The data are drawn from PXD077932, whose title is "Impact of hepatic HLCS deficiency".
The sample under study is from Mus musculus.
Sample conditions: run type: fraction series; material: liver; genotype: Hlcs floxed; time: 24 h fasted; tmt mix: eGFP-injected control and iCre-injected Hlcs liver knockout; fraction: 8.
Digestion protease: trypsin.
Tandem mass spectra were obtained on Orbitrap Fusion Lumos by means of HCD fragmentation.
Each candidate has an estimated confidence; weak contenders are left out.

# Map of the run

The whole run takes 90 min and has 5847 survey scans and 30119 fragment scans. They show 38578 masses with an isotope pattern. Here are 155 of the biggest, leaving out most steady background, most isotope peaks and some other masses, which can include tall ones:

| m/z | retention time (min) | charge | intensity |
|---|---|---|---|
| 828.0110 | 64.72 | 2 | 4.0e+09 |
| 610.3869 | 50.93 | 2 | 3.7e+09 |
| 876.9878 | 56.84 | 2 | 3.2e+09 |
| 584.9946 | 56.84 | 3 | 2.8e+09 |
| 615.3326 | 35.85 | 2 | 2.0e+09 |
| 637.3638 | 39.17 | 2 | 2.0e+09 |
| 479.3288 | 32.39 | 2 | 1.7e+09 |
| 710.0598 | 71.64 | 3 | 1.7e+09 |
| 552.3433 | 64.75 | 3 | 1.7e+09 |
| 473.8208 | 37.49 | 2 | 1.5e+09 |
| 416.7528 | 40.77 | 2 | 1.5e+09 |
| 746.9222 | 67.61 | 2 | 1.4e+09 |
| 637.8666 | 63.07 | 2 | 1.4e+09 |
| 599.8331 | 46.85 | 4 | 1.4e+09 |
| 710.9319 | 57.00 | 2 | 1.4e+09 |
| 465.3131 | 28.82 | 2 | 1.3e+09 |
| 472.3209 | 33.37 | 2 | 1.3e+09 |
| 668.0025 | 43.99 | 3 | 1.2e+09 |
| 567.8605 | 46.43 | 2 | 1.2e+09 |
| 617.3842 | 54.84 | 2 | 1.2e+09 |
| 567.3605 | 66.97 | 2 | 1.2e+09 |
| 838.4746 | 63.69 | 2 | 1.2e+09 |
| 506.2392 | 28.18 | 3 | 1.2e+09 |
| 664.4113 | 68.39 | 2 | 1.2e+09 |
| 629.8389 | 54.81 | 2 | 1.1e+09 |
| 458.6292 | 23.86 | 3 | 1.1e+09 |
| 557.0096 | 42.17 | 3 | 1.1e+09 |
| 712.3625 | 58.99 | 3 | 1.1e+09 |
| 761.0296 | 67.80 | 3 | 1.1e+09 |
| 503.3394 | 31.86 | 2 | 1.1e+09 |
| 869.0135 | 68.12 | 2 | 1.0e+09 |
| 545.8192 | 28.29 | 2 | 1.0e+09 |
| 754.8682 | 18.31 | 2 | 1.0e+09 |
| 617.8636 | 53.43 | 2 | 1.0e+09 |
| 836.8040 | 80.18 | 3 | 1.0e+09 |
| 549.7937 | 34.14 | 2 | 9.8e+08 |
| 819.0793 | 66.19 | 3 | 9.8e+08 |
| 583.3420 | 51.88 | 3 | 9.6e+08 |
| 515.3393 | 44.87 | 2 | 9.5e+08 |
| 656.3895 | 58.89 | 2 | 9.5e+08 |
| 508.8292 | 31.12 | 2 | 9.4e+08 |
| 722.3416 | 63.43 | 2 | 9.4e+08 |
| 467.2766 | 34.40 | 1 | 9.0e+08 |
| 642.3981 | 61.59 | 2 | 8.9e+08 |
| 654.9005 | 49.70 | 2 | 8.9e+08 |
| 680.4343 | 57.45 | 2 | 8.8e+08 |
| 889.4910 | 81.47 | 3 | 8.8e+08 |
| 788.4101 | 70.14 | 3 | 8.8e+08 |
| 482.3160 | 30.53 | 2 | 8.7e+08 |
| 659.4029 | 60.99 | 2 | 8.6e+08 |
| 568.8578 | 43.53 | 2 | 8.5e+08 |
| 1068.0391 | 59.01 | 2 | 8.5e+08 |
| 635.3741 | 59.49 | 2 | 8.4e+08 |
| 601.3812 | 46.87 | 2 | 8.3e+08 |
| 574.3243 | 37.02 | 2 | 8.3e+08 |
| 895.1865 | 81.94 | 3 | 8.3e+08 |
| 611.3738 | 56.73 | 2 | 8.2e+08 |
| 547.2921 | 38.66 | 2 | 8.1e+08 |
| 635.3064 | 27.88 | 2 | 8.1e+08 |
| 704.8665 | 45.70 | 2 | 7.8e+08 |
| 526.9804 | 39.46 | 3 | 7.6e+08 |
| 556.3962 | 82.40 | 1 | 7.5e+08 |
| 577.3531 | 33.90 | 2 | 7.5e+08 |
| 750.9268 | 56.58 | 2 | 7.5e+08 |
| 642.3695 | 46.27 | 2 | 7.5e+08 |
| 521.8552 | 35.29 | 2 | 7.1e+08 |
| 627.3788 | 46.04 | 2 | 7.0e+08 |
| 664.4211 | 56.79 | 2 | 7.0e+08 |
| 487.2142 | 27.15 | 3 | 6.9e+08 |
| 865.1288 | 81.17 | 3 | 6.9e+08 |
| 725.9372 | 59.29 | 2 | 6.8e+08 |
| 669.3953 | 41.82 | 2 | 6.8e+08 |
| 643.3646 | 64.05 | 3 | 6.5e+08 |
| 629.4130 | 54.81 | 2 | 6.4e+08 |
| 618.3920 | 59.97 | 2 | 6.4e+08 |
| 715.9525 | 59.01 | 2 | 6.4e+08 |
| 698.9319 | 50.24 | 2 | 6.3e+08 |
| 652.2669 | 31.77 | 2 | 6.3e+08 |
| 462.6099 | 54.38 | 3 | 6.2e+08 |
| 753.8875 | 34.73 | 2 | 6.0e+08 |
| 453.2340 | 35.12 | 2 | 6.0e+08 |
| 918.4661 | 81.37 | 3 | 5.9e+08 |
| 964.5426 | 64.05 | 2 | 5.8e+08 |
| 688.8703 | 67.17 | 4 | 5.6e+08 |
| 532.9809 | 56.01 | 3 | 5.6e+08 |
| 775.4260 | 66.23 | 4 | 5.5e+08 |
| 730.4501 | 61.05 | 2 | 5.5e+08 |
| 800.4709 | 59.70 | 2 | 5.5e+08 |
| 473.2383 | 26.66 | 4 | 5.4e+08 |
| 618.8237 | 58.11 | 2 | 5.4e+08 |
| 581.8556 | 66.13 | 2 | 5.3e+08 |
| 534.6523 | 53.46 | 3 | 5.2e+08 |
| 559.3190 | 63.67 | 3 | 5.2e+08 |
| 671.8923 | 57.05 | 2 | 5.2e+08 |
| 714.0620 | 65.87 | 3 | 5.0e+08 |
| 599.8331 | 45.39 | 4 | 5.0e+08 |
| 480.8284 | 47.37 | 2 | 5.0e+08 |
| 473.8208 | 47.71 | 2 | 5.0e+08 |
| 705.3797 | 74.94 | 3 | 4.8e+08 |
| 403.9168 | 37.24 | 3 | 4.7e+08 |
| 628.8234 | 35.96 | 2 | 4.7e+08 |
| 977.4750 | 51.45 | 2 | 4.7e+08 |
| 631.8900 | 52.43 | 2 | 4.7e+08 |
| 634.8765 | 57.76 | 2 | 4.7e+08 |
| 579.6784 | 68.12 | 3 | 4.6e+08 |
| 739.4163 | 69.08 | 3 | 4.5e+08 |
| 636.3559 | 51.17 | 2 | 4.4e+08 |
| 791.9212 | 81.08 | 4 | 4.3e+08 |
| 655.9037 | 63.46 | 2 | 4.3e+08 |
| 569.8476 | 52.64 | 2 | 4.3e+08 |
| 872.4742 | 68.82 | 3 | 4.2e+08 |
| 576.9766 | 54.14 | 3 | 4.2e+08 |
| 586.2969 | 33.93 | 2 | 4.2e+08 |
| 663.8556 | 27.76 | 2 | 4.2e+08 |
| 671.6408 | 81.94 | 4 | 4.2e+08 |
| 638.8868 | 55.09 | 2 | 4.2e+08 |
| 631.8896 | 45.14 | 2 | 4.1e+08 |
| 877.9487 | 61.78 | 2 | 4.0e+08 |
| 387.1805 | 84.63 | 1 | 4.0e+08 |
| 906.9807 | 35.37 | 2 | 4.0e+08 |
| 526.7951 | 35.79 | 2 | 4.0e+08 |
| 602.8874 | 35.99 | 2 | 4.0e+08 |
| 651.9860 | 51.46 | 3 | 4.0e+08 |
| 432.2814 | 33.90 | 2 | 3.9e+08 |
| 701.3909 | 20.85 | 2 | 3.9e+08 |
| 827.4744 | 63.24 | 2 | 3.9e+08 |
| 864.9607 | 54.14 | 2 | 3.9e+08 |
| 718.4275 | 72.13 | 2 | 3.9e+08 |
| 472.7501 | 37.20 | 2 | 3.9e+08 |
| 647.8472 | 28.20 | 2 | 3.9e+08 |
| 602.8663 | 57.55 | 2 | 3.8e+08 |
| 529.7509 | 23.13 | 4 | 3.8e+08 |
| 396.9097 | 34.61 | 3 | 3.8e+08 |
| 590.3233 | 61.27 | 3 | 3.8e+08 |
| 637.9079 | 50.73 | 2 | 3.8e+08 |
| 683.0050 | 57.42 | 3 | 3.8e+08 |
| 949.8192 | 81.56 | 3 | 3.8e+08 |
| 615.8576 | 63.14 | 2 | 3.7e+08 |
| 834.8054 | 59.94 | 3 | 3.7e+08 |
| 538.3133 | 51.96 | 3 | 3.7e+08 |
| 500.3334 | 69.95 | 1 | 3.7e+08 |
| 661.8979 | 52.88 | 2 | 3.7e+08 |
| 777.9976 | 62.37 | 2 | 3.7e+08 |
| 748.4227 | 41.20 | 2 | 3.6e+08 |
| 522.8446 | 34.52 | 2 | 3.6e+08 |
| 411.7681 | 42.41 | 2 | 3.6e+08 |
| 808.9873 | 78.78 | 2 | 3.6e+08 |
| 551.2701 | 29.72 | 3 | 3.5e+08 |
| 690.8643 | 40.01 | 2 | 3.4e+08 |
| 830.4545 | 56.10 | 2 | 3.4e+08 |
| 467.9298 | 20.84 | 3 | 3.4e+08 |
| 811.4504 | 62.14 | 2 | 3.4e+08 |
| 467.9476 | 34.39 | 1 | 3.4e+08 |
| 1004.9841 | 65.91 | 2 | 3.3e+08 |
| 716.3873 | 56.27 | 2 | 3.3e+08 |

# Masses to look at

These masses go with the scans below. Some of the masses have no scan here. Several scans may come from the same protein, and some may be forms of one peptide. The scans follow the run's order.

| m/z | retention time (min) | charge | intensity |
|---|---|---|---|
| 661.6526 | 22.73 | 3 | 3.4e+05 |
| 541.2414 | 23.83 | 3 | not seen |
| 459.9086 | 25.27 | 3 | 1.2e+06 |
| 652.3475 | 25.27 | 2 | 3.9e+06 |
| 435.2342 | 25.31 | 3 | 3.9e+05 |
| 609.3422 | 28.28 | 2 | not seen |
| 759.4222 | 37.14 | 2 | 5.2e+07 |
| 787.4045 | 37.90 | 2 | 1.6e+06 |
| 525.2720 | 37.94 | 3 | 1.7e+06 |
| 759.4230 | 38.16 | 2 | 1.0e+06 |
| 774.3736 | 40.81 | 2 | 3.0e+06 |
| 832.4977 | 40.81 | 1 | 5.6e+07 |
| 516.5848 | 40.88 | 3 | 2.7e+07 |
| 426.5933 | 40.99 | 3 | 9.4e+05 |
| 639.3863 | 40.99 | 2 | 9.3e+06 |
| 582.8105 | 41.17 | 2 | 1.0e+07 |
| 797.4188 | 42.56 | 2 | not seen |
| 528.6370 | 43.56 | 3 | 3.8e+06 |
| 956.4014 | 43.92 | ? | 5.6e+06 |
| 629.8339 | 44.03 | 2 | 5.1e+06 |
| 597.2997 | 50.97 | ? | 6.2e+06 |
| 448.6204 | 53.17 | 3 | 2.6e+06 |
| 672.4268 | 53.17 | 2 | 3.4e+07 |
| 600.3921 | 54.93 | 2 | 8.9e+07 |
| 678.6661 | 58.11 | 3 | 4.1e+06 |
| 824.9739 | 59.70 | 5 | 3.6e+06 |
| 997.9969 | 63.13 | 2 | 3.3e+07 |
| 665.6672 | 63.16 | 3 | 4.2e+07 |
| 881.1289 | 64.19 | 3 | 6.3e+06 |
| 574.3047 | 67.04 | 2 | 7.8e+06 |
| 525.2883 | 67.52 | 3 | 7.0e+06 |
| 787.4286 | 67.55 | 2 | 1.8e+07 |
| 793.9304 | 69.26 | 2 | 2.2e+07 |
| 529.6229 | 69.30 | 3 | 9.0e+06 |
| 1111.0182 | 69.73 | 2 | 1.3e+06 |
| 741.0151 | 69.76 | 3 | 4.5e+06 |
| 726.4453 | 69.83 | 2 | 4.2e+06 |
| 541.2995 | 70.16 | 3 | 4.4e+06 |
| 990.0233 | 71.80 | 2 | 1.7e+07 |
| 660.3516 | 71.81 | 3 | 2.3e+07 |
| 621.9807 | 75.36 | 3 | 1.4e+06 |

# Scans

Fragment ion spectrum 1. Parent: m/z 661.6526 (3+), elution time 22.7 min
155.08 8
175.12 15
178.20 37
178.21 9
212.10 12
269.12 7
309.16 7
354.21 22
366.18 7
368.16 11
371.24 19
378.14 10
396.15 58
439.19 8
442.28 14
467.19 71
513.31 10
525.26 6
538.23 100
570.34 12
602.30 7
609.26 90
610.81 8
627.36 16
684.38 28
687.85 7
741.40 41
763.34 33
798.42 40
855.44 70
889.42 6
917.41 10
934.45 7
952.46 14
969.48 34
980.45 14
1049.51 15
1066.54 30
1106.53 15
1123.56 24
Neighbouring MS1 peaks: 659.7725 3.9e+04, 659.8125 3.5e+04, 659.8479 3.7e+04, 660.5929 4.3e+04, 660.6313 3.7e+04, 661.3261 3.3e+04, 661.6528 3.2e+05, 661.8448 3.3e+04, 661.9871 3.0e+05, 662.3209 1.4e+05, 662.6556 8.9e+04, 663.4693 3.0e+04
Best candidate: (ac)-SEHAAAPGPGPNGGGGGGAAPVR [firm]
Protein: Membralin (Tmem259, Q8CIV2)
Fragment annotation: int(PG) at 155.08, y1 at 175.12, int(PN) at 212.10, int(GPN) at 269.12, int(PGPG) at 309.16, y3-NH3 at 354.21, int(PGPN) at 366.18, a3 at 368.16, y3 at 371.24, b3-H2O at 378.14, b3 at 396.15, a4 at 439.19, y4 at 442.28, b4 at 467.19, y5 at 513.31, y13-NH3++ at 525.26, b5 at 538.23, y6 at 570.34, y15-NH3++ at 602.30, b6 at 609.26, y15++ at 610.81, y7 at 627.36, y8 at 684.38, y17++ at 687.85, y9 at 741.40, b8 at 763.34, y10 at 798.42, y11 at 855.44, a10 at 889.42, b10 at 917.41, y12-NH3 at 952.46, y12 at 969.48, y13-NH3 at 1049.51, y13 at 1066.54, y14-NH3 at 1106.53, y14 at 1123.56

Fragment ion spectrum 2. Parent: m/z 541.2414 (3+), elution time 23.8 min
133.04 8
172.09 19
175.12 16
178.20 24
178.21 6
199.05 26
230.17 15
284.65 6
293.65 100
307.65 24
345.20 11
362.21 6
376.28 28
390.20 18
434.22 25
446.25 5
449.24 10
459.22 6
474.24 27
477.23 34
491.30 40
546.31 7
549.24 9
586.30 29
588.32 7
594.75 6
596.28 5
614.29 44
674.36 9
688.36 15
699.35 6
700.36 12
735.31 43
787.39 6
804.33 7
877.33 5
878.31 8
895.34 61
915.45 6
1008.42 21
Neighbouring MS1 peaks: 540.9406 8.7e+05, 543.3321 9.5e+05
Best candidate: (tmt)-C(cam)SHLC(cam)GEDC(cam)VR [firm]
Protein: NFX1-type zinc finger-containing protein 1 (Znfx1, Q8R151)
Fragment annotation: immonium C(cam) at 133.04, y1 at 175.12, intact tag at 230.17, b3++ at 307.65, a1 at 362.21, b1 at 390.20, y3 at 434.22, a2 at 449.24, b2-H2O at 459.22, b2 at 477.23, y4 at 549.24, a3 at 586.30, b8++ at 594.75, b3-H2O at 596.28, b3 at 614.29, y6 at 735.31, y7-H2O at 877.33, y7-NH3 at 878.31, y7 at 895.34, y8 at 1008.42

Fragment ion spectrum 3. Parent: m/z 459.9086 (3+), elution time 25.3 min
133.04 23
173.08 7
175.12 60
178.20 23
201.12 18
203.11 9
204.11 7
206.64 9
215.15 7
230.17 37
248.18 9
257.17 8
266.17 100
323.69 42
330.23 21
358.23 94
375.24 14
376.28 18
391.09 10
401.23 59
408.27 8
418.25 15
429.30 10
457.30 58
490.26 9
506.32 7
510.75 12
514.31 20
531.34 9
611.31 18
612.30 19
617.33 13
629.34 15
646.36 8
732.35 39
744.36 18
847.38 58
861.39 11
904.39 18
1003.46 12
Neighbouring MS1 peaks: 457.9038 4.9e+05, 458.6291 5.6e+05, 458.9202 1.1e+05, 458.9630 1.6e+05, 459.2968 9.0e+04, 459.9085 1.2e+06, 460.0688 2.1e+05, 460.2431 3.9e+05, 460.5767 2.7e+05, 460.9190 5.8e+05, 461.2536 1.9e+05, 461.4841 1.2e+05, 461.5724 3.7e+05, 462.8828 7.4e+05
Best candidate: (tmt)-QVC(cam)DDISRR [firm]
Protein: Steroid receptor RNA activator 1 (Sra1, Q80VJ2)
Fragment annotation: immonium C(cam) at 133.04, y1 at 175.12, int(IS) at 201.12, intact tag at 230.17, y4-H2O++ at 257.17, y4++ at 266.17, y5++ at 323.69, a1 at 330.23, b1 at 358.23, int(C(cam)DD) at 391.09, y3-NH3 at 401.23, y3 at 418.25, a2 at 429.30, b2 at 457.30, y8++ at 510.75, y4-NH3 at 514.31, y4 at 531.34, b3 at 617.33, y5-NH3 at 629.34, y5 at 646.36, b4 at 732.35, y6-NH3 at 744.36, b5 at 847.38, y7-NH3 at 904.39, y8-NH3 at 1003.46

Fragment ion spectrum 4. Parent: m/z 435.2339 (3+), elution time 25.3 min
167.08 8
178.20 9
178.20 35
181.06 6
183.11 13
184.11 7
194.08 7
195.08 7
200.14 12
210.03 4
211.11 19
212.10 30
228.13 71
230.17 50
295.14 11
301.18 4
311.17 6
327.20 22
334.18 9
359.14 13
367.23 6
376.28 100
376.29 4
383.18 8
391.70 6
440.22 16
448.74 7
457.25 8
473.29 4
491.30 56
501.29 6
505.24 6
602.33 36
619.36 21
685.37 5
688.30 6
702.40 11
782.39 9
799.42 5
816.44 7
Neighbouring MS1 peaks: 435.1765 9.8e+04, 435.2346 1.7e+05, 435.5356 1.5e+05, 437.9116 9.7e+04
Best candidate: VQVPNM(ox)QDK(tmt) [good]; alternatively VQVP(ox)NMQDK(tmt) [speculative]
These differ only in where the modification sits.
Protein: Splicing factor 3A subunit 1 (Sf3a1, Q8K4Z5)
Fragment annotation for the leading candidate: int(PN-CO) at 184.11, a2 at 200.14, b2-NH3 at 211.11, int(PN) at 212.10, b2 at 228.13, intact tag at 230.17, y3-H2O++ at 301.18, int(VPN) at 311.17, b3 at 327.20, int(PNM(ox)) at 359.14, y1 at 376.28, y2-H2O at 473.29, y2 at 491.30, y3-NH3 at 602.33, y3 at 619.36, y4-CH4SO at 702.40, y5-CH4SO at 816.44

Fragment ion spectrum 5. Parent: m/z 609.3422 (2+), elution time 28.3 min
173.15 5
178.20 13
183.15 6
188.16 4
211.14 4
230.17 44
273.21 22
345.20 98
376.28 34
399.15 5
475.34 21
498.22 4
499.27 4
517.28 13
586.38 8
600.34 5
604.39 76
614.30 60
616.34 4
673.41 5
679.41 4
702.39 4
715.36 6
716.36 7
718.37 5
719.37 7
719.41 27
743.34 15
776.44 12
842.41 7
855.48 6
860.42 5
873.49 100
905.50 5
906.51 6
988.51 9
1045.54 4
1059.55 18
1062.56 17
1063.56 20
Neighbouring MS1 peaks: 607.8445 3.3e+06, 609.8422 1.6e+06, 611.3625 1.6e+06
Best candidate: (tmt)-DPGN(deam)EVK(tmt) [firm]
Protein: Enoyl-CoA delta isomerase 2 (Eci2, Q9WUR2)
Fragment annotation: intact tag at 230.17, b1 at 345.20, y1 at 376.28, int(PGN(deam)E) at 399.15, y2 at 475.34, int(PGN(deam)EV) at 498.22, b3 at 499.27, y3-H2O at 586.38, parent-H2O++ at 600.34, y3 at 604.39, b4 at 614.30, y4-NH3 at 702.39, y4 at 719.41, b5 at 743.34, y5 at 776.44, b6 at 842.41, y6-H2O at 855.48, y6 at 873.49

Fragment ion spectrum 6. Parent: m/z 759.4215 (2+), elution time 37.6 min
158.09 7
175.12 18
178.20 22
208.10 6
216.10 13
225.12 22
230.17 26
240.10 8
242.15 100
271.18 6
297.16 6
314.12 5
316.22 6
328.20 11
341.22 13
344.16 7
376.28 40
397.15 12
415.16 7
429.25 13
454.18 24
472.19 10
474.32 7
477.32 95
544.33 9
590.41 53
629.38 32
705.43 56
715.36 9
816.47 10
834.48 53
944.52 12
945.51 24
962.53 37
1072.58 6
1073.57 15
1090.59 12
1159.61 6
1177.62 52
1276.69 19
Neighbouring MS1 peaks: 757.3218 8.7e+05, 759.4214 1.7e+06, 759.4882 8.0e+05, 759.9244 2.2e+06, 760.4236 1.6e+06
Best candidate: LQVSQQEDITK(tmt) [firm]
Protein: Inositol monophosphatase 1 (Impa1, O55023)
Fragment annotation: int(SQ) at 216.10, b2-NH3 at 225.12, intact tag at 230.17, b2 at 242.15, b3 at 341.22, int(SQQ) at 344.16, y1 at 376.28, y2 at 477.32, y3 at 590.41, y4 at 705.43, y5-H2O at 816.47, y5 at 834.48, y6-H2O at 944.52, y6-NH3 at 945.51, y6 at 962.53, y7-H2O at 1072.58, y7-NH3 at 1073.57, y7 at 1090.59, y8-H2O at 1159.61, y8 at 1177.62, y9 at 1276.69

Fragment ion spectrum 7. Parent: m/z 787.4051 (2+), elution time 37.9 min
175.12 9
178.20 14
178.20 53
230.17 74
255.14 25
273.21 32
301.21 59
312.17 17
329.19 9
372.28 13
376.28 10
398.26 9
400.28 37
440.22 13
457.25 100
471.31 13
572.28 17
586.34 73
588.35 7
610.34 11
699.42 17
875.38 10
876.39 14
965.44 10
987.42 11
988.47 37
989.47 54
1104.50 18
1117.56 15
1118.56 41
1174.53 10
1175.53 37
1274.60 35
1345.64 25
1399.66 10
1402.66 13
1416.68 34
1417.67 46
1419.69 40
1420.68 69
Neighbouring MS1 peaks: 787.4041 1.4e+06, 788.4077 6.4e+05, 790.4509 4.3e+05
Best candidate: (tmt)-AVADISSEDQGPR [firm]
Protein: Zinc fingers and homeoboxes protein 3 (Zhx3, Q8C0Q2)
Fragment annotation: y1 at 175.12, intact tag at 230.17, y2-NH3 at 255.14, a1 at 273.21, b1 at 301.21, y3-NH3 at 312.17, y3 at 329.19, a2 at 372.28, b2 at 400.28, y4-NH3 at 440.22, y4 at 457.25, b3 at 471.31, y5 at 572.28, b4 at 586.34, b5 at 699.42, y8 at 875.38, y9 at 988.47, b9 at 1117.56, y11 at 1174.53

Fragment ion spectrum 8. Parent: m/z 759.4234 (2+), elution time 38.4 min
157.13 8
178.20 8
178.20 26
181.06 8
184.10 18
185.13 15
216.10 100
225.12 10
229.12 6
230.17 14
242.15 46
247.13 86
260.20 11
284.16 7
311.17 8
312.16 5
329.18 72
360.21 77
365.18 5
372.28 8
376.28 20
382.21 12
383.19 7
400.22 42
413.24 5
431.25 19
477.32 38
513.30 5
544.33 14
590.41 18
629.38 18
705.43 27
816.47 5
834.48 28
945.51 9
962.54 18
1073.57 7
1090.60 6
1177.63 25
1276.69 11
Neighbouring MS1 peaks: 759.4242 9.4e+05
The same precursor as scan 6. Shared peaks include scan 6's y2, y3, y4, y5, y6, y7, y8 and y9.
Best candidate: LQVSQQEDITK(tmt) [firm]
Protein: Inositol monophosphatase 1 (Impa1, O55023)
Fragment annotation: b2-NH3 at 225.12, intact tag at 230.17, b2 at 242.15, y1 at 376.28, y2 at 477.32, y3 at 590.41, y4 at 705.43, y5-H2O at 816.47, y5 at 834.48, y6-NH3 at 945.51, y6 at 962.54, y7-NH3 at 1073.57, y7 at 1090.60, y8 at 1177.63, y9 at 1276.69

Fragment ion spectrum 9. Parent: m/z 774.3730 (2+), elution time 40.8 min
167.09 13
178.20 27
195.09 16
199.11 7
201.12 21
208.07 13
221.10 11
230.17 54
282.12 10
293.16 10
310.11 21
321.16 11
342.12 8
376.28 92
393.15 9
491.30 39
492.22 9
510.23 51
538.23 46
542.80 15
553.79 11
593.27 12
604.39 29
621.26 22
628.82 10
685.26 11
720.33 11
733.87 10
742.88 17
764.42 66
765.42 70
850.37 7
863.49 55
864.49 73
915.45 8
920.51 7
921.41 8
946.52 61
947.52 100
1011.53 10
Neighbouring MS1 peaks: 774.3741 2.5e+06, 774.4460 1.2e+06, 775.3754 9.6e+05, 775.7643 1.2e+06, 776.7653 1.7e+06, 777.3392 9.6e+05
Best candidate: DIDGHM(ox)VC(cam)LDK(tmt) [firm]
Protein: Phospholipid hydroperoxide glutathione peroxidase GPX4 (Gpx4, O70325)
Fragment annotation: a2 at 201.12, intact tag at 230.17, int(DGH) at 310.11, int(GHM(ox)) at 342.12, y1 at 376.28, y2 at 491.30, a5 at 510.23, b5 at 538.23, y3 at 604.39, b6-CH4SO at 621.26, b6 at 685.26, b7-CH4SO at 720.33, y4 at 764.42, y5 at 863.49, y6-CH4SO at 946.52

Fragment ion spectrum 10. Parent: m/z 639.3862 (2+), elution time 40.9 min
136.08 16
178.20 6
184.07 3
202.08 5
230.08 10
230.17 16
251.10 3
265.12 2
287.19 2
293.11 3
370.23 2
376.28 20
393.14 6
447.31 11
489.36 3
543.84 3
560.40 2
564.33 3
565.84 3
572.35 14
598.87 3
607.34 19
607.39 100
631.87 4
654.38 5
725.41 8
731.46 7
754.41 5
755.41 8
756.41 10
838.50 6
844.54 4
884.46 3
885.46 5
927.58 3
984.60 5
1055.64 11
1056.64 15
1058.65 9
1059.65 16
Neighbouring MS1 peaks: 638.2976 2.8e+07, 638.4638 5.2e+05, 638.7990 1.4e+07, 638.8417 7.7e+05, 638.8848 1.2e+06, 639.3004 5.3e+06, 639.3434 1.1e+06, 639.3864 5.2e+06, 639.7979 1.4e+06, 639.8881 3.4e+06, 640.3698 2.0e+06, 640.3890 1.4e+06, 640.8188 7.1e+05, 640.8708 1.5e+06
Best candidate: (tmt)-GM(ox)LGNAIK(tmt) [good]
Protein: Phospholipid hydroperoxide glutathione peroxidase GPX4 (Gpx4, O70325)
Fragment annotation: intact tag at 230.17, b1 at 287.19, b2-CH4SO at 370.23, y1 at 376.28, y2 at 489.36, y3 at 560.40, parent-CH4SO++ at 607.39, b5-CH4SO at 654.38, b6-CH4SO at 725.41, y5 at 731.46, b7-CH4SO at 838.50, y6 at 844.54, y7-CH4SO at 927.58

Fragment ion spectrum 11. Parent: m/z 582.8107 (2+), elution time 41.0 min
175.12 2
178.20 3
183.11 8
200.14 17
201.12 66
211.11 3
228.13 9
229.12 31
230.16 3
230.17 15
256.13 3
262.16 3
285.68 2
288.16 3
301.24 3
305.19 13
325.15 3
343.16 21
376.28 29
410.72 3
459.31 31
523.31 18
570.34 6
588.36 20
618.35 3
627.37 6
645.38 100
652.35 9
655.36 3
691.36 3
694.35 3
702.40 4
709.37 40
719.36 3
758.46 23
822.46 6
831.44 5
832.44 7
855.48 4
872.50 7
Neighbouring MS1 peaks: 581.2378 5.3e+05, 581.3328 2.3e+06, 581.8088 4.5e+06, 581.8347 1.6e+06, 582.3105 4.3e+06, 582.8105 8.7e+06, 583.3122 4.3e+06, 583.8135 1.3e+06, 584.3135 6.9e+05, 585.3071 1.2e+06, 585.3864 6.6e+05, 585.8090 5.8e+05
Best candidate: DLNLGEM(ox)K(tmt) [firm]
Protein: Programmed cell death protein 4 (Pdcd4, Q61823)
Fragment annotation: int(LN-CO) at 200.14, a2 at 201.12, b2-H2O at 211.11, int(LN) at 228.13, b2 at 229.12, intact tag at 230.17, b3-H2O at 325.15, b3 at 343.16, y1 at 376.28, y2-CH4SO at 459.31, y2 at 523.31, y3-CH4SO at 588.36, y4-CH4SO at 645.38, y3 at 652.35, y4-H2O at 691.36, y4 at 709.37, y5-CH4SO at 758.46, y5 at 822.46, y6-CH4SO at 872.50

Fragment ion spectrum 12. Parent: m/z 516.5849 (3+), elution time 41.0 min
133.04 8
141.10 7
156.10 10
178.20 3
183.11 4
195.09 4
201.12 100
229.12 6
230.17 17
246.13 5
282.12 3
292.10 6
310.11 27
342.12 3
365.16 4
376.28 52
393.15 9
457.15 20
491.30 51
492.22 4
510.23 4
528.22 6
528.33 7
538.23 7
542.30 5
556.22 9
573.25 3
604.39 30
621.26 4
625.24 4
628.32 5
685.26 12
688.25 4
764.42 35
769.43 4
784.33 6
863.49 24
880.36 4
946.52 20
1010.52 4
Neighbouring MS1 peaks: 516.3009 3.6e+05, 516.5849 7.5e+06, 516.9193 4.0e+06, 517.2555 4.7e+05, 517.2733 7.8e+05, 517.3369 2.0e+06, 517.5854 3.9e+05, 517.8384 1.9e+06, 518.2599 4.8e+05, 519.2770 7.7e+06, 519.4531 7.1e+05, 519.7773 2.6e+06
The same neutral mass as scan 9, in a different charge state and at about the same time. The peaks in common include that scan's b5, b6, y1, y2, y3, y4 and y5.
Best candidate: DIDGHM(ox)VC(cam)LDK(tmt) [firm]
Protein: Phospholipid hydroperoxide glutathione peroxidase GPX4 (Gpx4, O70325)
Fragment annotation: immonium C(cam) at 133.04, int(GH) at 195.09, a2 at 201.12, b2 at 229.12, intact tag at 230.17, int(DGH) at 310.11, int(GHM(ox)) at 342.12, y1 at 376.28, int(DGHM(ox)) at 457.15, y2 at 491.30, a5 at 510.23, b5 at 538.23, y3 at 604.39, b6-CH4SO at 621.26, b6 at 685.26, y4 at 764.42, b7 at 784.33, y5 at 863.49, b8-CH4SO at 880.36, y6-CH4SO at 946.52, y6 at 1010.52

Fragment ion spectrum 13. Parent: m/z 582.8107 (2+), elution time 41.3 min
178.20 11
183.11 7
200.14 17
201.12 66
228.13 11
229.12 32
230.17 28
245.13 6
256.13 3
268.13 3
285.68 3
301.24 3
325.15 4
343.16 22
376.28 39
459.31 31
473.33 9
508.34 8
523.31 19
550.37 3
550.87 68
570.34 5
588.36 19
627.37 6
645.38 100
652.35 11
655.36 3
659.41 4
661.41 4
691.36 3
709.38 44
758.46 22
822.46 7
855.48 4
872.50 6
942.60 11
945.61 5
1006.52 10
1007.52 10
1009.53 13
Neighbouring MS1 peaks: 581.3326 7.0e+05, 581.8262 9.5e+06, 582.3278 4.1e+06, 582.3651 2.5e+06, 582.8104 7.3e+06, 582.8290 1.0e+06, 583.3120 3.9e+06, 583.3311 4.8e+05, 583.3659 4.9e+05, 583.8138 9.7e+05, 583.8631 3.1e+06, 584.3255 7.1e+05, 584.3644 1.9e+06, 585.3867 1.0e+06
The same precursor as scan 11 and at about the same time. The peaks in common include scan 11's b2, b3, y1, y2, y3, y4 and y5.
Best candidate: DLNLGEM(ox)K(tmt) [firm]
Protein: Programmed cell death protein 4 (Pdcd4, Q61823)
Fragment annotation: a2 at 201.12, b2 at 229.12, intact tag at 230.17, b3-H2O at 325.15, b3 at 343.16, y1 at 376.28, y2-CH4SO at 459.31, y2 at 523.31, y3-CH4SO at 588.36, y4-CH4SO at 645.38, y3 at 652.35, y4-H2O at 691.36, y4 at 709.38, y5-CH4SO at 758.46, y5 at 822.46, y6-CH4SO at 872.50

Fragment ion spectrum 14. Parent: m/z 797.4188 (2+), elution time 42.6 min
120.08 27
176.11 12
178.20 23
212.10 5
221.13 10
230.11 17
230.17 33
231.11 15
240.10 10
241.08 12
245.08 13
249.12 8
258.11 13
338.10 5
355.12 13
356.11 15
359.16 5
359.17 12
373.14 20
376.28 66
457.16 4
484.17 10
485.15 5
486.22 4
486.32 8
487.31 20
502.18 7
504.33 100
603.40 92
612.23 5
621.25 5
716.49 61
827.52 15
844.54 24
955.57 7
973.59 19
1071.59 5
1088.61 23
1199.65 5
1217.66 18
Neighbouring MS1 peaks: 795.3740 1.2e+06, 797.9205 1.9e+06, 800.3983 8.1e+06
Best candidate: FTQEDEQLVQK(tmt) [firm]
Protein: NFX1-type zinc finger-containing protein 1 (Znfx1, Q8R151)
Fragment annotation: immonium F at 120.08, int(TQ-H2O) at 212.10, a2 at 221.13, int(TQ) at 230.11, intact tag at 230.17, b2-H2O at 231.11, int(QE-H2O) at 240.10, int(ED) at 245.08, b2 at 249.12, int(QE) at 258.11, int(QED-H2O) at 355.12, int(TQE) at 359.16, b3-H2O at 359.17, int(QED) at 373.14, y1 at 376.28, int(DEQL) at 486.22, y2-H2O at 486.32, y2-NH3 at 487.31, int(QEDE) at 502.18, y2 at 504.33, y3 at 603.40, b5 at 621.25, y4 at 716.49, y5-NH3 at 827.52, y5 at 844.54, y6-H2O at 955.57, y6 at 973.59, y7-NH3 at 1071.59, y7 at 1088.61, y8-H2O at 1199.65, y8 at 1217.66

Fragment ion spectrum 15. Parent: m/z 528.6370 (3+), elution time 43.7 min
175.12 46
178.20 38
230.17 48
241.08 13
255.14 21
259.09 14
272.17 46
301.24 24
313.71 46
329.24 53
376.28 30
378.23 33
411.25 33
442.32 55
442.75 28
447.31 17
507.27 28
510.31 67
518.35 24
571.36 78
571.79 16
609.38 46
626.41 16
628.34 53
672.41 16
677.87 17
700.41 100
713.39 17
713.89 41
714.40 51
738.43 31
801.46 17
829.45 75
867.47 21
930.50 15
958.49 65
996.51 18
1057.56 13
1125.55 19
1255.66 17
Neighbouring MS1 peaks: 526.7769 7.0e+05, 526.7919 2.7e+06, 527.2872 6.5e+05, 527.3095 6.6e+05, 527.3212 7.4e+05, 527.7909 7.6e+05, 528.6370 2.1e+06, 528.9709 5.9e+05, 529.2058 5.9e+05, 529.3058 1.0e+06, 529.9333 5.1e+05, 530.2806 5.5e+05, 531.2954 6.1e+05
Best candidate: (tmt)-VIEEEEVVRPR [firm]
Protein: NFX1-type zinc finger-containing protein 1 (Znfx1, Q8R151)
Fragment annotation: y1 at 175.12, intact tag at 230.17, int(EE-H2O) at 241.08, y2-NH3 at 255.14, int(EE) at 259.09, y2 at 272.17, a1 at 301.24, y5++ at 313.71, b1 at 329.24, y6++ at 378.23, y3-NH3 at 411.25, b2 at 442.32, y7++ at 442.75, y8++ at 507.27, y4-NH3 at 510.31, b3 at 571.36, y9++ at 571.79, y5-NH3 at 609.38, y5 at 626.41, y10++ at 628.34, a4 at 672.41, b4 at 700.41, y6-NH3 at 738.43, a5 at 801.46, b5 at 829.45, y7-NH3 at 867.47, a6 at 930.50, b6 at 958.49, y8-NH3 at 996.51, b7 at 1057.56, y9-NH3 at 1125.55, y10 at 1255.66

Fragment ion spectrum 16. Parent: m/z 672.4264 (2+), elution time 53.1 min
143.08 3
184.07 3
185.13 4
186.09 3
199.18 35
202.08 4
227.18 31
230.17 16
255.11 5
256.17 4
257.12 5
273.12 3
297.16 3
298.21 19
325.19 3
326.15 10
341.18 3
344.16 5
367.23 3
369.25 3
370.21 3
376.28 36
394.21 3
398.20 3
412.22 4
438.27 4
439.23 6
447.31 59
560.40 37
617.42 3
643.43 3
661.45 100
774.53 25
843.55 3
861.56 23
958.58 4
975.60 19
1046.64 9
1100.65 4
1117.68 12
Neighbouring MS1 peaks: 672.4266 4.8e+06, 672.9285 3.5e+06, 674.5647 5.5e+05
Best candidate: IIAANSITLAK(tmt) [firm]
Protein: Inositol monophosphatase 1 (Impa1, O55023)
Fragment annotation: int(AA) at 143.08, int(NS-H2O) at 184.07, int(IA) at 185.13, int(AN) at 186.09, a2 at 199.18, int(NS) at 202.08, b2 at 227.18, intact tag at 230.17, int(ANS-H2O) at 255.11, int(IAA) at 256.17, int(AAN) at 257.12, int(ANS) at 273.12, b3 at 298.21, int(AANS) at 344.16, b4 at 369.25, int(IAAN) at 370.21, y1 at 376.28, y2 at 447.31, y3 at 560.40, y4-H2O at 643.43, y4 at 661.45, y5 at 774.53, y6-H2O at 843.55, y6 at 861.56, y7-NH3 at 958.58, y7 at 975.60, y8 at 1046.64, y9-NH3 at 1100.65, y9 at 1117.68

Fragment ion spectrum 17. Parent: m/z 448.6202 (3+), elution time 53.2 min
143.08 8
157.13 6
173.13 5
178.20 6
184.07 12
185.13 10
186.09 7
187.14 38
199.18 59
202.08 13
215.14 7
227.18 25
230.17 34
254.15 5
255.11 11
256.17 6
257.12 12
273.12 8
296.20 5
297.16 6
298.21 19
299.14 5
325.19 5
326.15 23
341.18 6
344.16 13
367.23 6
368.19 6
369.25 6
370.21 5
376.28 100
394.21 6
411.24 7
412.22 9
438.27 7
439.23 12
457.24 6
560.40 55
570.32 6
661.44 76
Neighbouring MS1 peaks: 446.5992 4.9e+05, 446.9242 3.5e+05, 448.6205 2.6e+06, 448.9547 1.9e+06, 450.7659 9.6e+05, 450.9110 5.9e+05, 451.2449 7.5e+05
Same neutral mass as scan 16, at another charge and at about the same time. The peaks in common include scan 16's b2, b3, b4, y1, y3 and y4.
Best candidate: IIAANSITLAK(tmt) [firm]
Protein: Inositol monophosphatase 1 (Impa1, O55023)
Fragment annotation: int(AA) at 143.08, int(IA-CO) at 157.13, int(NS-H2O) at 184.07, int(IA) at 185.13, int(AN) at 186.09, int(IT-CO) at 187.14, a2 at 199.18, int(NS) at 202.08, int(IT) at 215.14, b2 at 227.18, intact tag at 230.17, int(ANS-H2O) at 255.11, int(IAA) at 256.17, int(AAN) at 257.12, int(ANS) at 273.12, b3 at 298.21, int(AANS) at 344.16, b4 at 369.25, int(IAAN) at 370.21, y1 at 376.28, y3 at 560.40, b6 at 570.32, y4 at 661.44

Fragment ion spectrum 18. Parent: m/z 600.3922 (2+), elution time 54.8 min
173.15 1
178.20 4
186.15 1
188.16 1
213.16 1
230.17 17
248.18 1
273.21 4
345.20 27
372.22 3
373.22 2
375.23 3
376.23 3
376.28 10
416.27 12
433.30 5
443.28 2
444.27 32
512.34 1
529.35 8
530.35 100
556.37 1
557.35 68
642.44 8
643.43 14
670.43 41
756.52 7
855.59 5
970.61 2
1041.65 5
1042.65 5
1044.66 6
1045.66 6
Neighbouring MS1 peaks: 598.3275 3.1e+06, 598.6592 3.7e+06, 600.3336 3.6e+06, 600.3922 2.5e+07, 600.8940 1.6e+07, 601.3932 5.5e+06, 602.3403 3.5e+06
Best candidate: (tmt)-DVLIPGK(tmt) [firm]
Protein: Endoplasmic reticulum resident protein 44 (Erp44, Q9D1Q6)
Fragment annotation: int(VL) at 213.16, intact tag at 230.17, b1 at 345.20, y1 at 376.28, a2 at 416.27, y2 at 433.30, b2 at 444.27, y3-H2O at 512.34, a3 at 529.35, y3 at 530.35, b3 at 557.35, a4 at 642.44, y4 at 643.43, b4 at 670.43, y5 at 756.52, y6 at 855.59

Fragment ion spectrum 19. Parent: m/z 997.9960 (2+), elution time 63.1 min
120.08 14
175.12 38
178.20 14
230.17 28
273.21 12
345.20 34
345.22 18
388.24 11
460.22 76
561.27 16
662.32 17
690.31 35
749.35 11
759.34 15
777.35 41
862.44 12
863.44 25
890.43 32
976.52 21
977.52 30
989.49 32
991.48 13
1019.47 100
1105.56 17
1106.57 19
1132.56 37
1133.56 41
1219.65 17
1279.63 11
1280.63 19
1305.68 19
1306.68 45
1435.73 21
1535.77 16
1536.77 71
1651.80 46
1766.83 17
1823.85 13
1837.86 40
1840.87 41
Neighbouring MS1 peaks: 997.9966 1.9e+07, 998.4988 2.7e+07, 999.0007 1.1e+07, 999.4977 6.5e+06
Best candidate: (tmt)-DDTESLEIFQNEVAR [firm]
Protein: Endoplasmic reticulum resident protein 44 (Erp44, Q9D1Q6)
Fragment annotation: immonium F at 120.08, y1 at 175.12, intact tag at 230.17, b1 at 345.20, y3 at 345.22, b2 at 460.22, b3 at 561.27, a4 at 662.32, b4 at 690.31, a5 at 749.35, b5-H2O at 759.34, b5 at 777.35, a6 at 862.44, y7 at 863.44, b6 at 890.43, y8 at 976.52, parent-NH3++ at 989.49, a7 at 991.48, b7 at 1019.47, y9 at 1105.56, y9 isotope at 1106.57, b8 at 1132.56, b8 isotope at 1133.56, b9 at 1279.63, y11 at 1305.68, y13 at 1535.77

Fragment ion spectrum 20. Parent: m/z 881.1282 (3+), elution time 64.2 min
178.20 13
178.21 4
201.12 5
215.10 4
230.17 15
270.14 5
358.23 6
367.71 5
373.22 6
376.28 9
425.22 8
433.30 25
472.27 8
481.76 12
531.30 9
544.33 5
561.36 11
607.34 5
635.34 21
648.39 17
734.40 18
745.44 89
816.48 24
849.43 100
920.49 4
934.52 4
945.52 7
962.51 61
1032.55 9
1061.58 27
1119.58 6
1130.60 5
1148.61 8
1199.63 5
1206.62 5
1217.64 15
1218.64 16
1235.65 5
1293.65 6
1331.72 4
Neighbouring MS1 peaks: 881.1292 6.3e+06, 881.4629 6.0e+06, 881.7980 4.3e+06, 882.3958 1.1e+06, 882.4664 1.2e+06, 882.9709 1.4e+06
Best candidate: (tmt)-QNYVDLVSSLSSSSEAPSQGK(tmt) [firm]
Protein: Enoyl-CoA delta isomerase 2 (Eci2, Q9WUR2)
Fragment annotation: int(SL) at 201.12, int(VD) at 215.10, intact tag at 230.17, b1 at 358.23, y5++ at 373.22, y1 at 376.28, y2 at 433.30, b2 at 472.27, y3-NH3 at 544.33, y3 at 561.36, a3 at 607.34, b3 at 635.34, y4 at 648.39, b4 at 734.40, y5 at 745.44, y6 at 816.48, b5 at 849.43, a6 at 934.52, y7 at 945.52, b6 at 962.51, y8 at 1032.55, b7 at 1061.58, y9 at 1119.58, b8-H2O at 1130.60, b8 at 1148.61, y10 at 1206.62, b9-H2O at 1217.64, b9-H2O isotope at 1218.64, b9 at 1235.65, y11 at 1293.65

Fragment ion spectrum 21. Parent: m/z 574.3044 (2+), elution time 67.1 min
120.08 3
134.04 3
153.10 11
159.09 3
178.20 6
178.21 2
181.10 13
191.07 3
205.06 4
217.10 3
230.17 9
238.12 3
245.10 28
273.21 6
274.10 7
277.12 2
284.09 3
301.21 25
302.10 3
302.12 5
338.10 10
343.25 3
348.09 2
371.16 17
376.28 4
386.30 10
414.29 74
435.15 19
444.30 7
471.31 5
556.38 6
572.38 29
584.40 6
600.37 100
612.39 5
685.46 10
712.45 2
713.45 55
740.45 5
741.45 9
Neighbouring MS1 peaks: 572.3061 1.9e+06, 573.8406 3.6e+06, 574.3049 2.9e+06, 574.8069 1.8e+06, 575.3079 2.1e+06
Best candidate: (tmt)-ALWLPM(ox)GD [firm]
Protein: Aldehyde dehydrogenase family 16 member A1 (Aldh16a1, Q571I9)
Fragment annotation: y1 at 134.04, immonium W at 159.09, y2 at 191.07, int(M(ox)G) at 205.06, int(PM(ox)-CO) at 217.10, intact tag at 230.17, int(PM(ox)) at 245.10, a1 at 273.21, y3-CH4SO at 274.10, b1 at 301.21, int(PM(ox)G) at 302.12, y3 at 338.10, y4-CH4SO at 371.16, a2 at 386.30, b2 at 414.29, y4 at 435.15, a3 at 572.38, b3 at 600.37, a4 at 685.46, b4 at 713.45

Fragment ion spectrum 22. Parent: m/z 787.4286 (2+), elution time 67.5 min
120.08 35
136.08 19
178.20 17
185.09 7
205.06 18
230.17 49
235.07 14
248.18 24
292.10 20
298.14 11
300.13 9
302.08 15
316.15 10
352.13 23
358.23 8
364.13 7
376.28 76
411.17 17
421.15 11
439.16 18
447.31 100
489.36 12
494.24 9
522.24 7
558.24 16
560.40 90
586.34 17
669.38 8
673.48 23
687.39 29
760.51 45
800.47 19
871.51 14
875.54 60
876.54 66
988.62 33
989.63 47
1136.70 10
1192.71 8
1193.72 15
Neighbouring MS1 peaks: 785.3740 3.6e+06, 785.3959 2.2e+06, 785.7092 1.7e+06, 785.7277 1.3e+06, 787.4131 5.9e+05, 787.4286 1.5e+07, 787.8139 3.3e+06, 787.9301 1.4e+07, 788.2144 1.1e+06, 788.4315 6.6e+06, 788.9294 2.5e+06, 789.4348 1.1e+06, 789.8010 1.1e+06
Best candidate: FSM(ox)GFIDSIIAK(tmt) [firm]
Protein: ATP-binding cassette sub-family D member 3 (Abcd3, P55096)
Fragment annotation: immonium F at 120.08, int(M(ox)G) at 205.06, intact tag at 230.17, int(SM(ox)) at 235.07, int(SM(ox)G) at 292.10, int(IDS-H2O) at 298.14, int(IDS) at 316.15, int(M(ox)GF) at 352.13, b3-H2O at 364.13, y1 at 376.28, a4 at 411.17, b4-H2O at 421.15, b4 at 439.16, y2 at 447.31, b5-CH4SO at 522.24, y3 at 560.40, y4 at 673.48, y5 at 760.51, y6 at 875.54, y6 isotope at 876.54, y7 at 988.62, y9 at 1192.71

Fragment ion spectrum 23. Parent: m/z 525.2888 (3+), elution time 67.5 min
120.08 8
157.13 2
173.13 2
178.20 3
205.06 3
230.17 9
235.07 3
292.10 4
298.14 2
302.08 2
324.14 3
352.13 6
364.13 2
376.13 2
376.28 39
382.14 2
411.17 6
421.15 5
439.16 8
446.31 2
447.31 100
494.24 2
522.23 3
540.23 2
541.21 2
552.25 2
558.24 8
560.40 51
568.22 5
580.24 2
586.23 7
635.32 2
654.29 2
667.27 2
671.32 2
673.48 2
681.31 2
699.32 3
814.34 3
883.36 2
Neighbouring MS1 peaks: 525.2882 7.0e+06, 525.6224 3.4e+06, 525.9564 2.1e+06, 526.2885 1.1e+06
Same neutral mass as scan 22, at another charge and at about the same time. Recurring here: scan 22's b4, y1, y2, y3 and y4.
Best candidate: FSM(ox)GFIDSIIAK(tmt) [firm]
Protein: ATP-binding cassette sub-family D member 3 (Abcd3, P55096)
Fragment annotation: immonium F at 120.08, int(M(ox)G) at 205.06, intact tag at 230.17, int(SM(ox)) at 235.07, int(SM(ox)G) at 292.10, int(M(ox)GF) at 352.13, b3-H2O at 364.13, y1 at 376.28, b3 at 382.14, a4 at 411.17, b4-H2O at 421.15, b4 at 439.16, y2 at 447.31, b5-CH4SO at 522.23, a5 at 558.24, y3 at 560.40, b5-H2O at 568.22, b5 at 586.23, b6-CH4SO at 635.32, a6 at 671.32, y4 at 673.48, b6-H2O at 681.31, b6 at 699.32, b7 at 814.34, b8-H2O at 883.36

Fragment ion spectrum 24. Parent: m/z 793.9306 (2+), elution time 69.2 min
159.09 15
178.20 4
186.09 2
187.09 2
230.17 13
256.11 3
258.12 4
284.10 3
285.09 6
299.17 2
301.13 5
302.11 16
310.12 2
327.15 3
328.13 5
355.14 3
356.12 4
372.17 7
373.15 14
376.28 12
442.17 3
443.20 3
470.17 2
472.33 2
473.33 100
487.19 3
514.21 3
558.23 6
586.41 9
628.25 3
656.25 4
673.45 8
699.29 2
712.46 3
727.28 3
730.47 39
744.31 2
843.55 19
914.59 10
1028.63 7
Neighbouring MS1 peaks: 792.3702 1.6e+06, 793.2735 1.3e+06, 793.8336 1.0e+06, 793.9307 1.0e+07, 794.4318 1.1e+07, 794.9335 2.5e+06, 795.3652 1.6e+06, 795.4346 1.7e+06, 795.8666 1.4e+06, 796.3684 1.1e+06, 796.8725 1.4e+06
Best candidate: WDAWNALGSLPK(tmt) [firm]
Protein: Enoyl-CoA delta isomerase 2 (Eci2, Q9WUR2)
Fragment annotation: immonium W at 159.09, int(NA) at 186.09, intact tag at 230.17, int(AW) at 258.12, b2-H2O at 284.10, int(NAL) at 299.17, int(WN) at 301.13, b2 at 302.11, b3-H2O at 355.14, int(AWN) at 372.17, b3 at 373.15, y1 at 376.28, int(AWNA) at 443.20, y2 at 473.33, int(DAWN) at 487.19, y3 at 586.41, b5-NH3 at 656.25, y4 at 673.45, y5-H2O at 712.46, b6-NH3 at 727.28, y5 at 730.47, b6 at 744.31, y6 at 843.55, y7 at 914.59, y8 at 1028.63

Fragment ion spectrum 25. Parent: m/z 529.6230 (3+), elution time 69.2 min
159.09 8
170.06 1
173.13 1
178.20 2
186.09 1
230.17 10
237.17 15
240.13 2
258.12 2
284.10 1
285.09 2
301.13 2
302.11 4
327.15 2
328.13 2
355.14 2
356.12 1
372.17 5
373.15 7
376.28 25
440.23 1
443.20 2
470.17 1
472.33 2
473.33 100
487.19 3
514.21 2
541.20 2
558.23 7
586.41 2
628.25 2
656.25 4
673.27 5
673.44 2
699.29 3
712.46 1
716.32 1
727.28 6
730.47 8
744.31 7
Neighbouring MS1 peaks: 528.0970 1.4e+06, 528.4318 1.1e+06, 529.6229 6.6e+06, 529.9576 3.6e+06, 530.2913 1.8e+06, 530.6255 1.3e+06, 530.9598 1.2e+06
The same neutral mass as scan 24, at another charge and at about the same time. The peaks in common include that scan's b2, b3, b6, y1, y2, y3, y4 and y5.
Best candidate: WDAWNALGSLPK(tmt) [firm]
Protein: Enoyl-CoA delta isomerase 2 (Eci2, Q9WUR2)
Fragment annotation: immonium W at 159.09, int(NA) at 186.09, intact tag at 230.17, y2++ at 237.17, int(AW) at 258.12, b2-H2O at 284.10, int(WN) at 301.13, b2 at 302.11, b3-H2O at 355.14, int(AWN) at 372.17, b3 at 373.15, y1 at 376.28, int(AWNA) at 443.20, y2 at 473.33, int(DAWN) at 487.19, y3 at 586.41, b5-NH3 at 656.25, b5 at 673.27, y4 at 673.44, y5-H2O at 712.46, a6 at 716.32, b6-NH3 at 727.28, y5 at 730.47, b6 at 744.31

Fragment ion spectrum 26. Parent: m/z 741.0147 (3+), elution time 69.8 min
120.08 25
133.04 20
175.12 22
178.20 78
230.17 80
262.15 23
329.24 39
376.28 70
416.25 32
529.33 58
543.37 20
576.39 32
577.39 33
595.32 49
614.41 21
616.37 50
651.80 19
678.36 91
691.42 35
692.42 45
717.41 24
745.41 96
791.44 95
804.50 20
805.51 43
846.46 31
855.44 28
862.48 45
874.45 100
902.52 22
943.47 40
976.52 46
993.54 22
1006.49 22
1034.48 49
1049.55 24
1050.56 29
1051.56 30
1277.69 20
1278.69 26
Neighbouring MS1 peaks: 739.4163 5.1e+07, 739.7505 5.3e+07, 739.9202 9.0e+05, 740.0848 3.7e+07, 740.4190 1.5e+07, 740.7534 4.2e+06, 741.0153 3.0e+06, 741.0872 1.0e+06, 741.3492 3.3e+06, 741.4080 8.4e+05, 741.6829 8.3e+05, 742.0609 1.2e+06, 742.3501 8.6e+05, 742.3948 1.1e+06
Best candidate: (tmt)-WLSEEC(cam)M(ox)NAIM(ox)SFVSR [firm]
Protein: Enoyl-CoA delta isomerase 2 (Eci2, Q9WUR2)
Fragment annotation: immonium F at 120.08, immonium C(cam) at 133.04, y1 at 175.12, intact tag at 230.17, y2 at 262.15, b1 at 416.25, b2 at 529.33, y5 at 595.32, b3 at 616.37, y6-CH4SO at 678.36, a4 at 717.41, b4 at 745.41, y7-CH4SO at 791.44, a5 at 846.46, y7 at 855.44, y8-CH4SO at 862.48, b5 at 874.45, y9-CH4SO at 976.52, a6 at 1006.49, b6 at 1034.48

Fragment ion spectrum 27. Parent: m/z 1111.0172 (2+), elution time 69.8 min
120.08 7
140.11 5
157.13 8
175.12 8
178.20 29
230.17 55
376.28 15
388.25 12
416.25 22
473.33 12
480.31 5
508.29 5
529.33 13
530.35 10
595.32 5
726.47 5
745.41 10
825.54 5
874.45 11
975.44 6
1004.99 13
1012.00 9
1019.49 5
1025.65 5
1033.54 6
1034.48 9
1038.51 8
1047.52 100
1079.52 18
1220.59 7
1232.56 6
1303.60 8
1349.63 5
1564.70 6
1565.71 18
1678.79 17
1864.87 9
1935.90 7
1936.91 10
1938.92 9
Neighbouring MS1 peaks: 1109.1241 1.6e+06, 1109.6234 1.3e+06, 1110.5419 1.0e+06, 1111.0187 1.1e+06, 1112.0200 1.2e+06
The same neutral mass as scan 26, in a different charge state and at about the same time. Shared peaks include that scan's b1, b2, b4, b5, b6, y1 and y5.
Best candidate: (tmt)-WLSEEC(cam)M(ox)NAIM(ox)SFVSR [firm]
Protein: Enoyl-CoA delta isomerase 2 (Eci2, Q9WUR2)
Fragment annotation: immonium F at 120.08, y1 at 175.12, intact tag at 230.17, a1 at 388.25, b1 at 416.25, y4 at 508.29, b2 at 529.33, y5 at 595.32, b4 at 745.41, b5 at 874.45, b6 at 1034.48

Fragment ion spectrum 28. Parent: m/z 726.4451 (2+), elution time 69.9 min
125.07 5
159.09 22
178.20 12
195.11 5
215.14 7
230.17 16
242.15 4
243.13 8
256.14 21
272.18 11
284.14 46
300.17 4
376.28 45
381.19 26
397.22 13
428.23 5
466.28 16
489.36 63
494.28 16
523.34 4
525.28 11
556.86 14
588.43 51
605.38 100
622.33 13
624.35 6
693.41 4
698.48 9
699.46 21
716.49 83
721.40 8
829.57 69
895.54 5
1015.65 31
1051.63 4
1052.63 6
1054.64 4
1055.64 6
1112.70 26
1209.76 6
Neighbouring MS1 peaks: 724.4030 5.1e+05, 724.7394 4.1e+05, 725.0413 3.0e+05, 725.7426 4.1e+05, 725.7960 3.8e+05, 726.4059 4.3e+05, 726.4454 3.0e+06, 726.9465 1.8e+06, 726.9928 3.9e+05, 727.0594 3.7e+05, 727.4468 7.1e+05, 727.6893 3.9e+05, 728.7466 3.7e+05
Best candidate: LEPPWIQVLK(tmt) [firm]
Protein: Low affinity immunoglobulin gamma Fc region receptor II (Fcgr2, P08101)
Fragment annotation: immonium W at 159.09, int(PP) at 195.11, a2 at 215.14, intact tag at 230.17, int(IQ) at 242.15, b2 at 243.13, int(PW-CO) at 256.14, int(WI-CO) at 272.18, int(PW) at 284.14, int(WI) at 300.17, y1 at 376.28, int(PPW) at 381.19, int(PWI) at 397.22, int(WIQ) at 428.23, y2 at 489.36, int(PPWI) at 494.28, int(PWIQ) at 525.28, y7++ at 556.86, y3 at 588.43, y8++ at 605.38, int(PPWIQ) at 622.33, int(PWIQV) at 624.35, y4-H2O at 698.48, y4-NH3 at 699.46, y4 at 716.49, int(PPWIQV) at 721.40, y5 at 829.57, y6 at 1015.65, y7 at 1112.70, y8 at 1209.76

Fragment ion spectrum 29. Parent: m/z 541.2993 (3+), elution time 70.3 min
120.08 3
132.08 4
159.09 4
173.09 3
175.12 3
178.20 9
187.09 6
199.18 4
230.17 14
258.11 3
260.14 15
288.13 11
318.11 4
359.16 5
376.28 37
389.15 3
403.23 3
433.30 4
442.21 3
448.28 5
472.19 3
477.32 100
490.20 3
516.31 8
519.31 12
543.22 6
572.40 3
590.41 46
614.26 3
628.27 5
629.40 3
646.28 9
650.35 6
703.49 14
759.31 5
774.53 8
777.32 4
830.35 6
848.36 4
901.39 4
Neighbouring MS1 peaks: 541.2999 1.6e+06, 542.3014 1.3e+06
Best candidate: TWTAADMAALITK(tmt) [firm]
Protein: H-2 class I histocompatibility antigen, K-Q alpha chain (H2-K1, P14428) (or a close relative)
Fragment annotation: immonium W at 159.09, int(TA) at 173.09, intact tag at 230.17, int(AAD) at 258.11, a2 at 260.14, b2 at 288.13, int(ADM) at 318.11, int(TAAD) at 359.16, y1 at 376.28, int(AADM) at 389.15, b4-H2O at 442.21, y2 at 477.32, y3-H2O at 572.40, y3 at 590.41, b6-H2O at 628.27, b6 at 646.28, y4 at 703.49, b7-H2O at 759.31, y5 at 774.53, b7 at 777.32, b8-H2O at 830.35, b8 at 848.36, b9-H2O at 901.39

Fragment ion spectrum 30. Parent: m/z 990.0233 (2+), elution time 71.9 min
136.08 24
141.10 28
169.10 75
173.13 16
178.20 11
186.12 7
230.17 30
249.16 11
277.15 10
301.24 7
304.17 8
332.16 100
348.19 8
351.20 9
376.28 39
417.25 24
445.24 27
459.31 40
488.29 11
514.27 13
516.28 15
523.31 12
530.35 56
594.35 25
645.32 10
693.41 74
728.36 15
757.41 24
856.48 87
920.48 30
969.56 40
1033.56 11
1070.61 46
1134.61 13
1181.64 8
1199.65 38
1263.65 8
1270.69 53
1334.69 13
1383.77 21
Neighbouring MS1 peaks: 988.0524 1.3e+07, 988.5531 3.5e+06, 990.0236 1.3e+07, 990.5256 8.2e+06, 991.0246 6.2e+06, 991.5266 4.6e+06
Best candidate: SIPAYLAETLYYAM(ox)K(tmt) [firm]
Protein: Annexin A5 (Anxa5, P48036)
Fragment annotation: immonium Y at 136.08, a2 at 173.13, intact tag at 230.17, int(PAY) at 332.16, int(AYL) at 348.19, b4-H2O at 351.20, y1 at 376.28, int(IPAY) at 445.24, y2-CH4SO at 459.31, b5-H2O at 514.27, int(PAYLA) at 516.28, y2 at 523.31, y3-CH4SO at 530.35, y3 at 594.35, int(PAYLAE) at 645.32, y4-CH4SO at 693.41, y4 at 757.41, y5-CH4SO at 856.48, y5 at 920.48, y6-CH4SO at 969.56, y6 at 1033.56, y7-CH4SO at 1070.61, y7 at 1134.61, y8-CH4SO at 1199.65, y8 at 1263.65, y9-CH4SO at 1270.69, y9 at 1334.69, y10-CH4SO at 1383.77

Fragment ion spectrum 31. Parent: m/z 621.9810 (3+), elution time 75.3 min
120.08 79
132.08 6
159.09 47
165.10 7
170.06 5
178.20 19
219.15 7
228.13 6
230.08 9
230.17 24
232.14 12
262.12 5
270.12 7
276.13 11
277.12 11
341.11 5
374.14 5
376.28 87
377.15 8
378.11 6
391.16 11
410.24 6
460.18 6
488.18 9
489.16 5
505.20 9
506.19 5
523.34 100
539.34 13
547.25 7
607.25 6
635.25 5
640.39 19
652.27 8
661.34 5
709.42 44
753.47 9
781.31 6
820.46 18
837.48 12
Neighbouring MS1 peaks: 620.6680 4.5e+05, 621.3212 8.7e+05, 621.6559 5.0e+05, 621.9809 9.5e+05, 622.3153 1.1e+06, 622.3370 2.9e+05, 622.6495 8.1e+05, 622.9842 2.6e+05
Best candidate: FQDNFEFVQWFK(tmt) [firm]
Protein: Microtubule-associated protein RP/EB family member 1 (Mapre1, Q61166)
Fragment annotation: immonium F at 120.08, immonium W at 159.09, int(VQ) at 228.13, int(DN) at 230.08, intact tag at 230.17, int(NF) at 262.12, b2 at 276.13, int(FE) at 277.12, b3-NH3 at 374.14, y1 at 376.28, int(DNF) at 377.15, b3 at 391.16, b4-NH3 at 488.18, b4 at 505.20, int(DNFE) at 506.19, y2 at 523.34, b5-NH3 at 635.25, b5 at 652.27, y3 at 709.42, b6 at 781.31, y4-NH3 at 820.46, y4 at 837.48

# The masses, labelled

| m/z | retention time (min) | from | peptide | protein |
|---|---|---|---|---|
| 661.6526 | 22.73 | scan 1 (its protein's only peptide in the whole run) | (ac)-SEHAAAPGPGPNGGGGGGAAPVR | Tmem259 (rests on one peptide) |
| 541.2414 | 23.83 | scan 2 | (tmt)-C(cam)SHLC(cam)GEDC(cam)VR | Znfx1 |
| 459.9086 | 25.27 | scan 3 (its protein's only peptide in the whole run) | (tmt)-QVC(cam)DDISRR | Sra1 (rests on one peptide) |
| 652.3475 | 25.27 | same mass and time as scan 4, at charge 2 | VQVPNM(ox)QDK(tmt) (site uncertain) | Sf3a1 |
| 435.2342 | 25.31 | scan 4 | VQVPNM(ox)QDK(tmt) (site uncertain) | Sf3a1 |
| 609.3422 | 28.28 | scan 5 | (tmt)-DPGN(deam)EVK(tmt) | Eci2 |
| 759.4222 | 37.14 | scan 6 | LQVSQQEDITK(tmt) | Impa1 |
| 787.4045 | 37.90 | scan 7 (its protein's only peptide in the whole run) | (tmt)-AVADISSEDQGPR | Zhx3 (rests on one peptide) |
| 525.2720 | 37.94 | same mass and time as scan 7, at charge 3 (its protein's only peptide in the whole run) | (tmt)-AVADISSEDQGPR | Zhx3 (rests on one peptide) |
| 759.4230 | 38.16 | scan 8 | LQVSQQEDITK(tmt) | Impa1 |
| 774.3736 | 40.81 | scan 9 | DIDGHM(ox)VC(cam)LDK(tmt) | Gpx4 |
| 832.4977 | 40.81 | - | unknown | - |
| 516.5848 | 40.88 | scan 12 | DIDGHM(ox)VC(cam)LDK(tmt) | Gpx4 |
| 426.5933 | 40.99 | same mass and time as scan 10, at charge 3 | (tmt)-GM(ox)LGNAIK(tmt) | Gpx4 |
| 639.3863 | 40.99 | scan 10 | (tmt)-GM(ox)LGNAIK(tmt) | Gpx4 |
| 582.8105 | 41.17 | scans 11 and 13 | DLNLGEM(ox)K(tmt) | Pdcd4 |
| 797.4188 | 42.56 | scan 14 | FTQEDEQLVQK(tmt) | Znfx1 |
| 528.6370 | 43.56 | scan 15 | (tmt)-VIEEEEVVRPR | Znfx1 |
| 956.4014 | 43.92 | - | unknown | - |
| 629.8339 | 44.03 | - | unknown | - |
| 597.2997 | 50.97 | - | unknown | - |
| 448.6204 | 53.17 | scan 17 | IIAANSITLAK(tmt) | Impa1 |
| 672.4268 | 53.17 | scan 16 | IIAANSITLAK(tmt) | Impa1 |
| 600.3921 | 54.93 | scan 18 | (tmt)-DVLIPGK(tmt) | Erp44 |
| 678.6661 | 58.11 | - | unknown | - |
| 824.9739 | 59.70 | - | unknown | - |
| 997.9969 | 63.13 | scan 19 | (tmt)-DDTESLEIFQNEVAR | Erp44 |
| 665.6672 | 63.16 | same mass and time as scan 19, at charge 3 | (tmt)-DDTESLEIFQNEVAR | Erp44 |
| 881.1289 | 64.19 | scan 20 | (tmt)-QNYVDLVSSLSSSSEAPSQGK(tmt) | Eci2 |
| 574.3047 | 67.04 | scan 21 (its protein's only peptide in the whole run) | (tmt)-ALWLPM(ox)GD | Aldh16a1 (rests on one peptide) |
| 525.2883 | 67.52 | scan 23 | FSM(ox)GFIDSIIAK(tmt) | Abcd3 |
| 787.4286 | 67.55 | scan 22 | FSM(ox)GFIDSIIAK(tmt) | Abcd3 |
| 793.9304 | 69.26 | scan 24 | WDAWNALGSLPK(tmt) | Eci2 |
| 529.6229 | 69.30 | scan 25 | WDAWNALGSLPK(tmt) | Eci2 |
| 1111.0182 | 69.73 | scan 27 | (tmt)-WLSEEC(cam)M(ox)NAIM(ox)SFVSR | Eci2 |
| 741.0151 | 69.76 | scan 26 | (tmt)-WLSEEC(cam)M(ox)NAIM(ox)SFVSR | Eci2 |
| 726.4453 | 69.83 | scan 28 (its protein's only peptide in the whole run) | LEPPWIQVLK(tmt) | Fcgr2 (rests on one peptide) |
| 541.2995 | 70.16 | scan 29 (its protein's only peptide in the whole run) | TWTAADMAALITK(tmt) | H2-K1 (or a close relative) (rests on one peptide) |
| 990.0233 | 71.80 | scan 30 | SIPAYLAETLYYAM(ox)K(tmt) | Anxa5 |
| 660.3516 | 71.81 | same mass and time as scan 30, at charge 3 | SIPAYLAETLYYAM(ox)K(tmt) | Anxa5 |
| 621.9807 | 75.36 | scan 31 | FQDNFEFVQWFK(tmt) | Mapre1 |

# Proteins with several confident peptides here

- Scans 2, 14 and 15: 3 peptides of NFX1-type zinc finger-containing protein 1 (Znfx1, Q8R151). These scans cover residues 830-840, 1379-1389 and 1792-1802 of its 1909 residues.
- Scans 5, 20, 24, 25, 26 and 27: 4 peptides of Enoyl-CoA delta isomerase 2 (Eci2, Q9WUR2). These scans cover residues 54-60, 91-102, 107-127 and 372-387 of its 391 residues.
- Scans 6, 8, 16 and 17: 2 peptides of Inositol monophosphatase 1 (Impa1, O55023). These scans cover residues 146-156 and 250-260 of its 277 residues.
- Scans 9, 10 and 12: 2 peptides of Phospholipid hydroperoxide glutathione peroxidase GPX4 (Gpx4, O70325). These scans cover residues 48-58 and 155-162 of its 197 residues.
- Scans 18 and 19: 2 peptides of Endoplasmic reticulum resident protein 44 (Erp44, Q9D1Q6). These scans cover residues 271-285 and 337-343 of its 406 residues.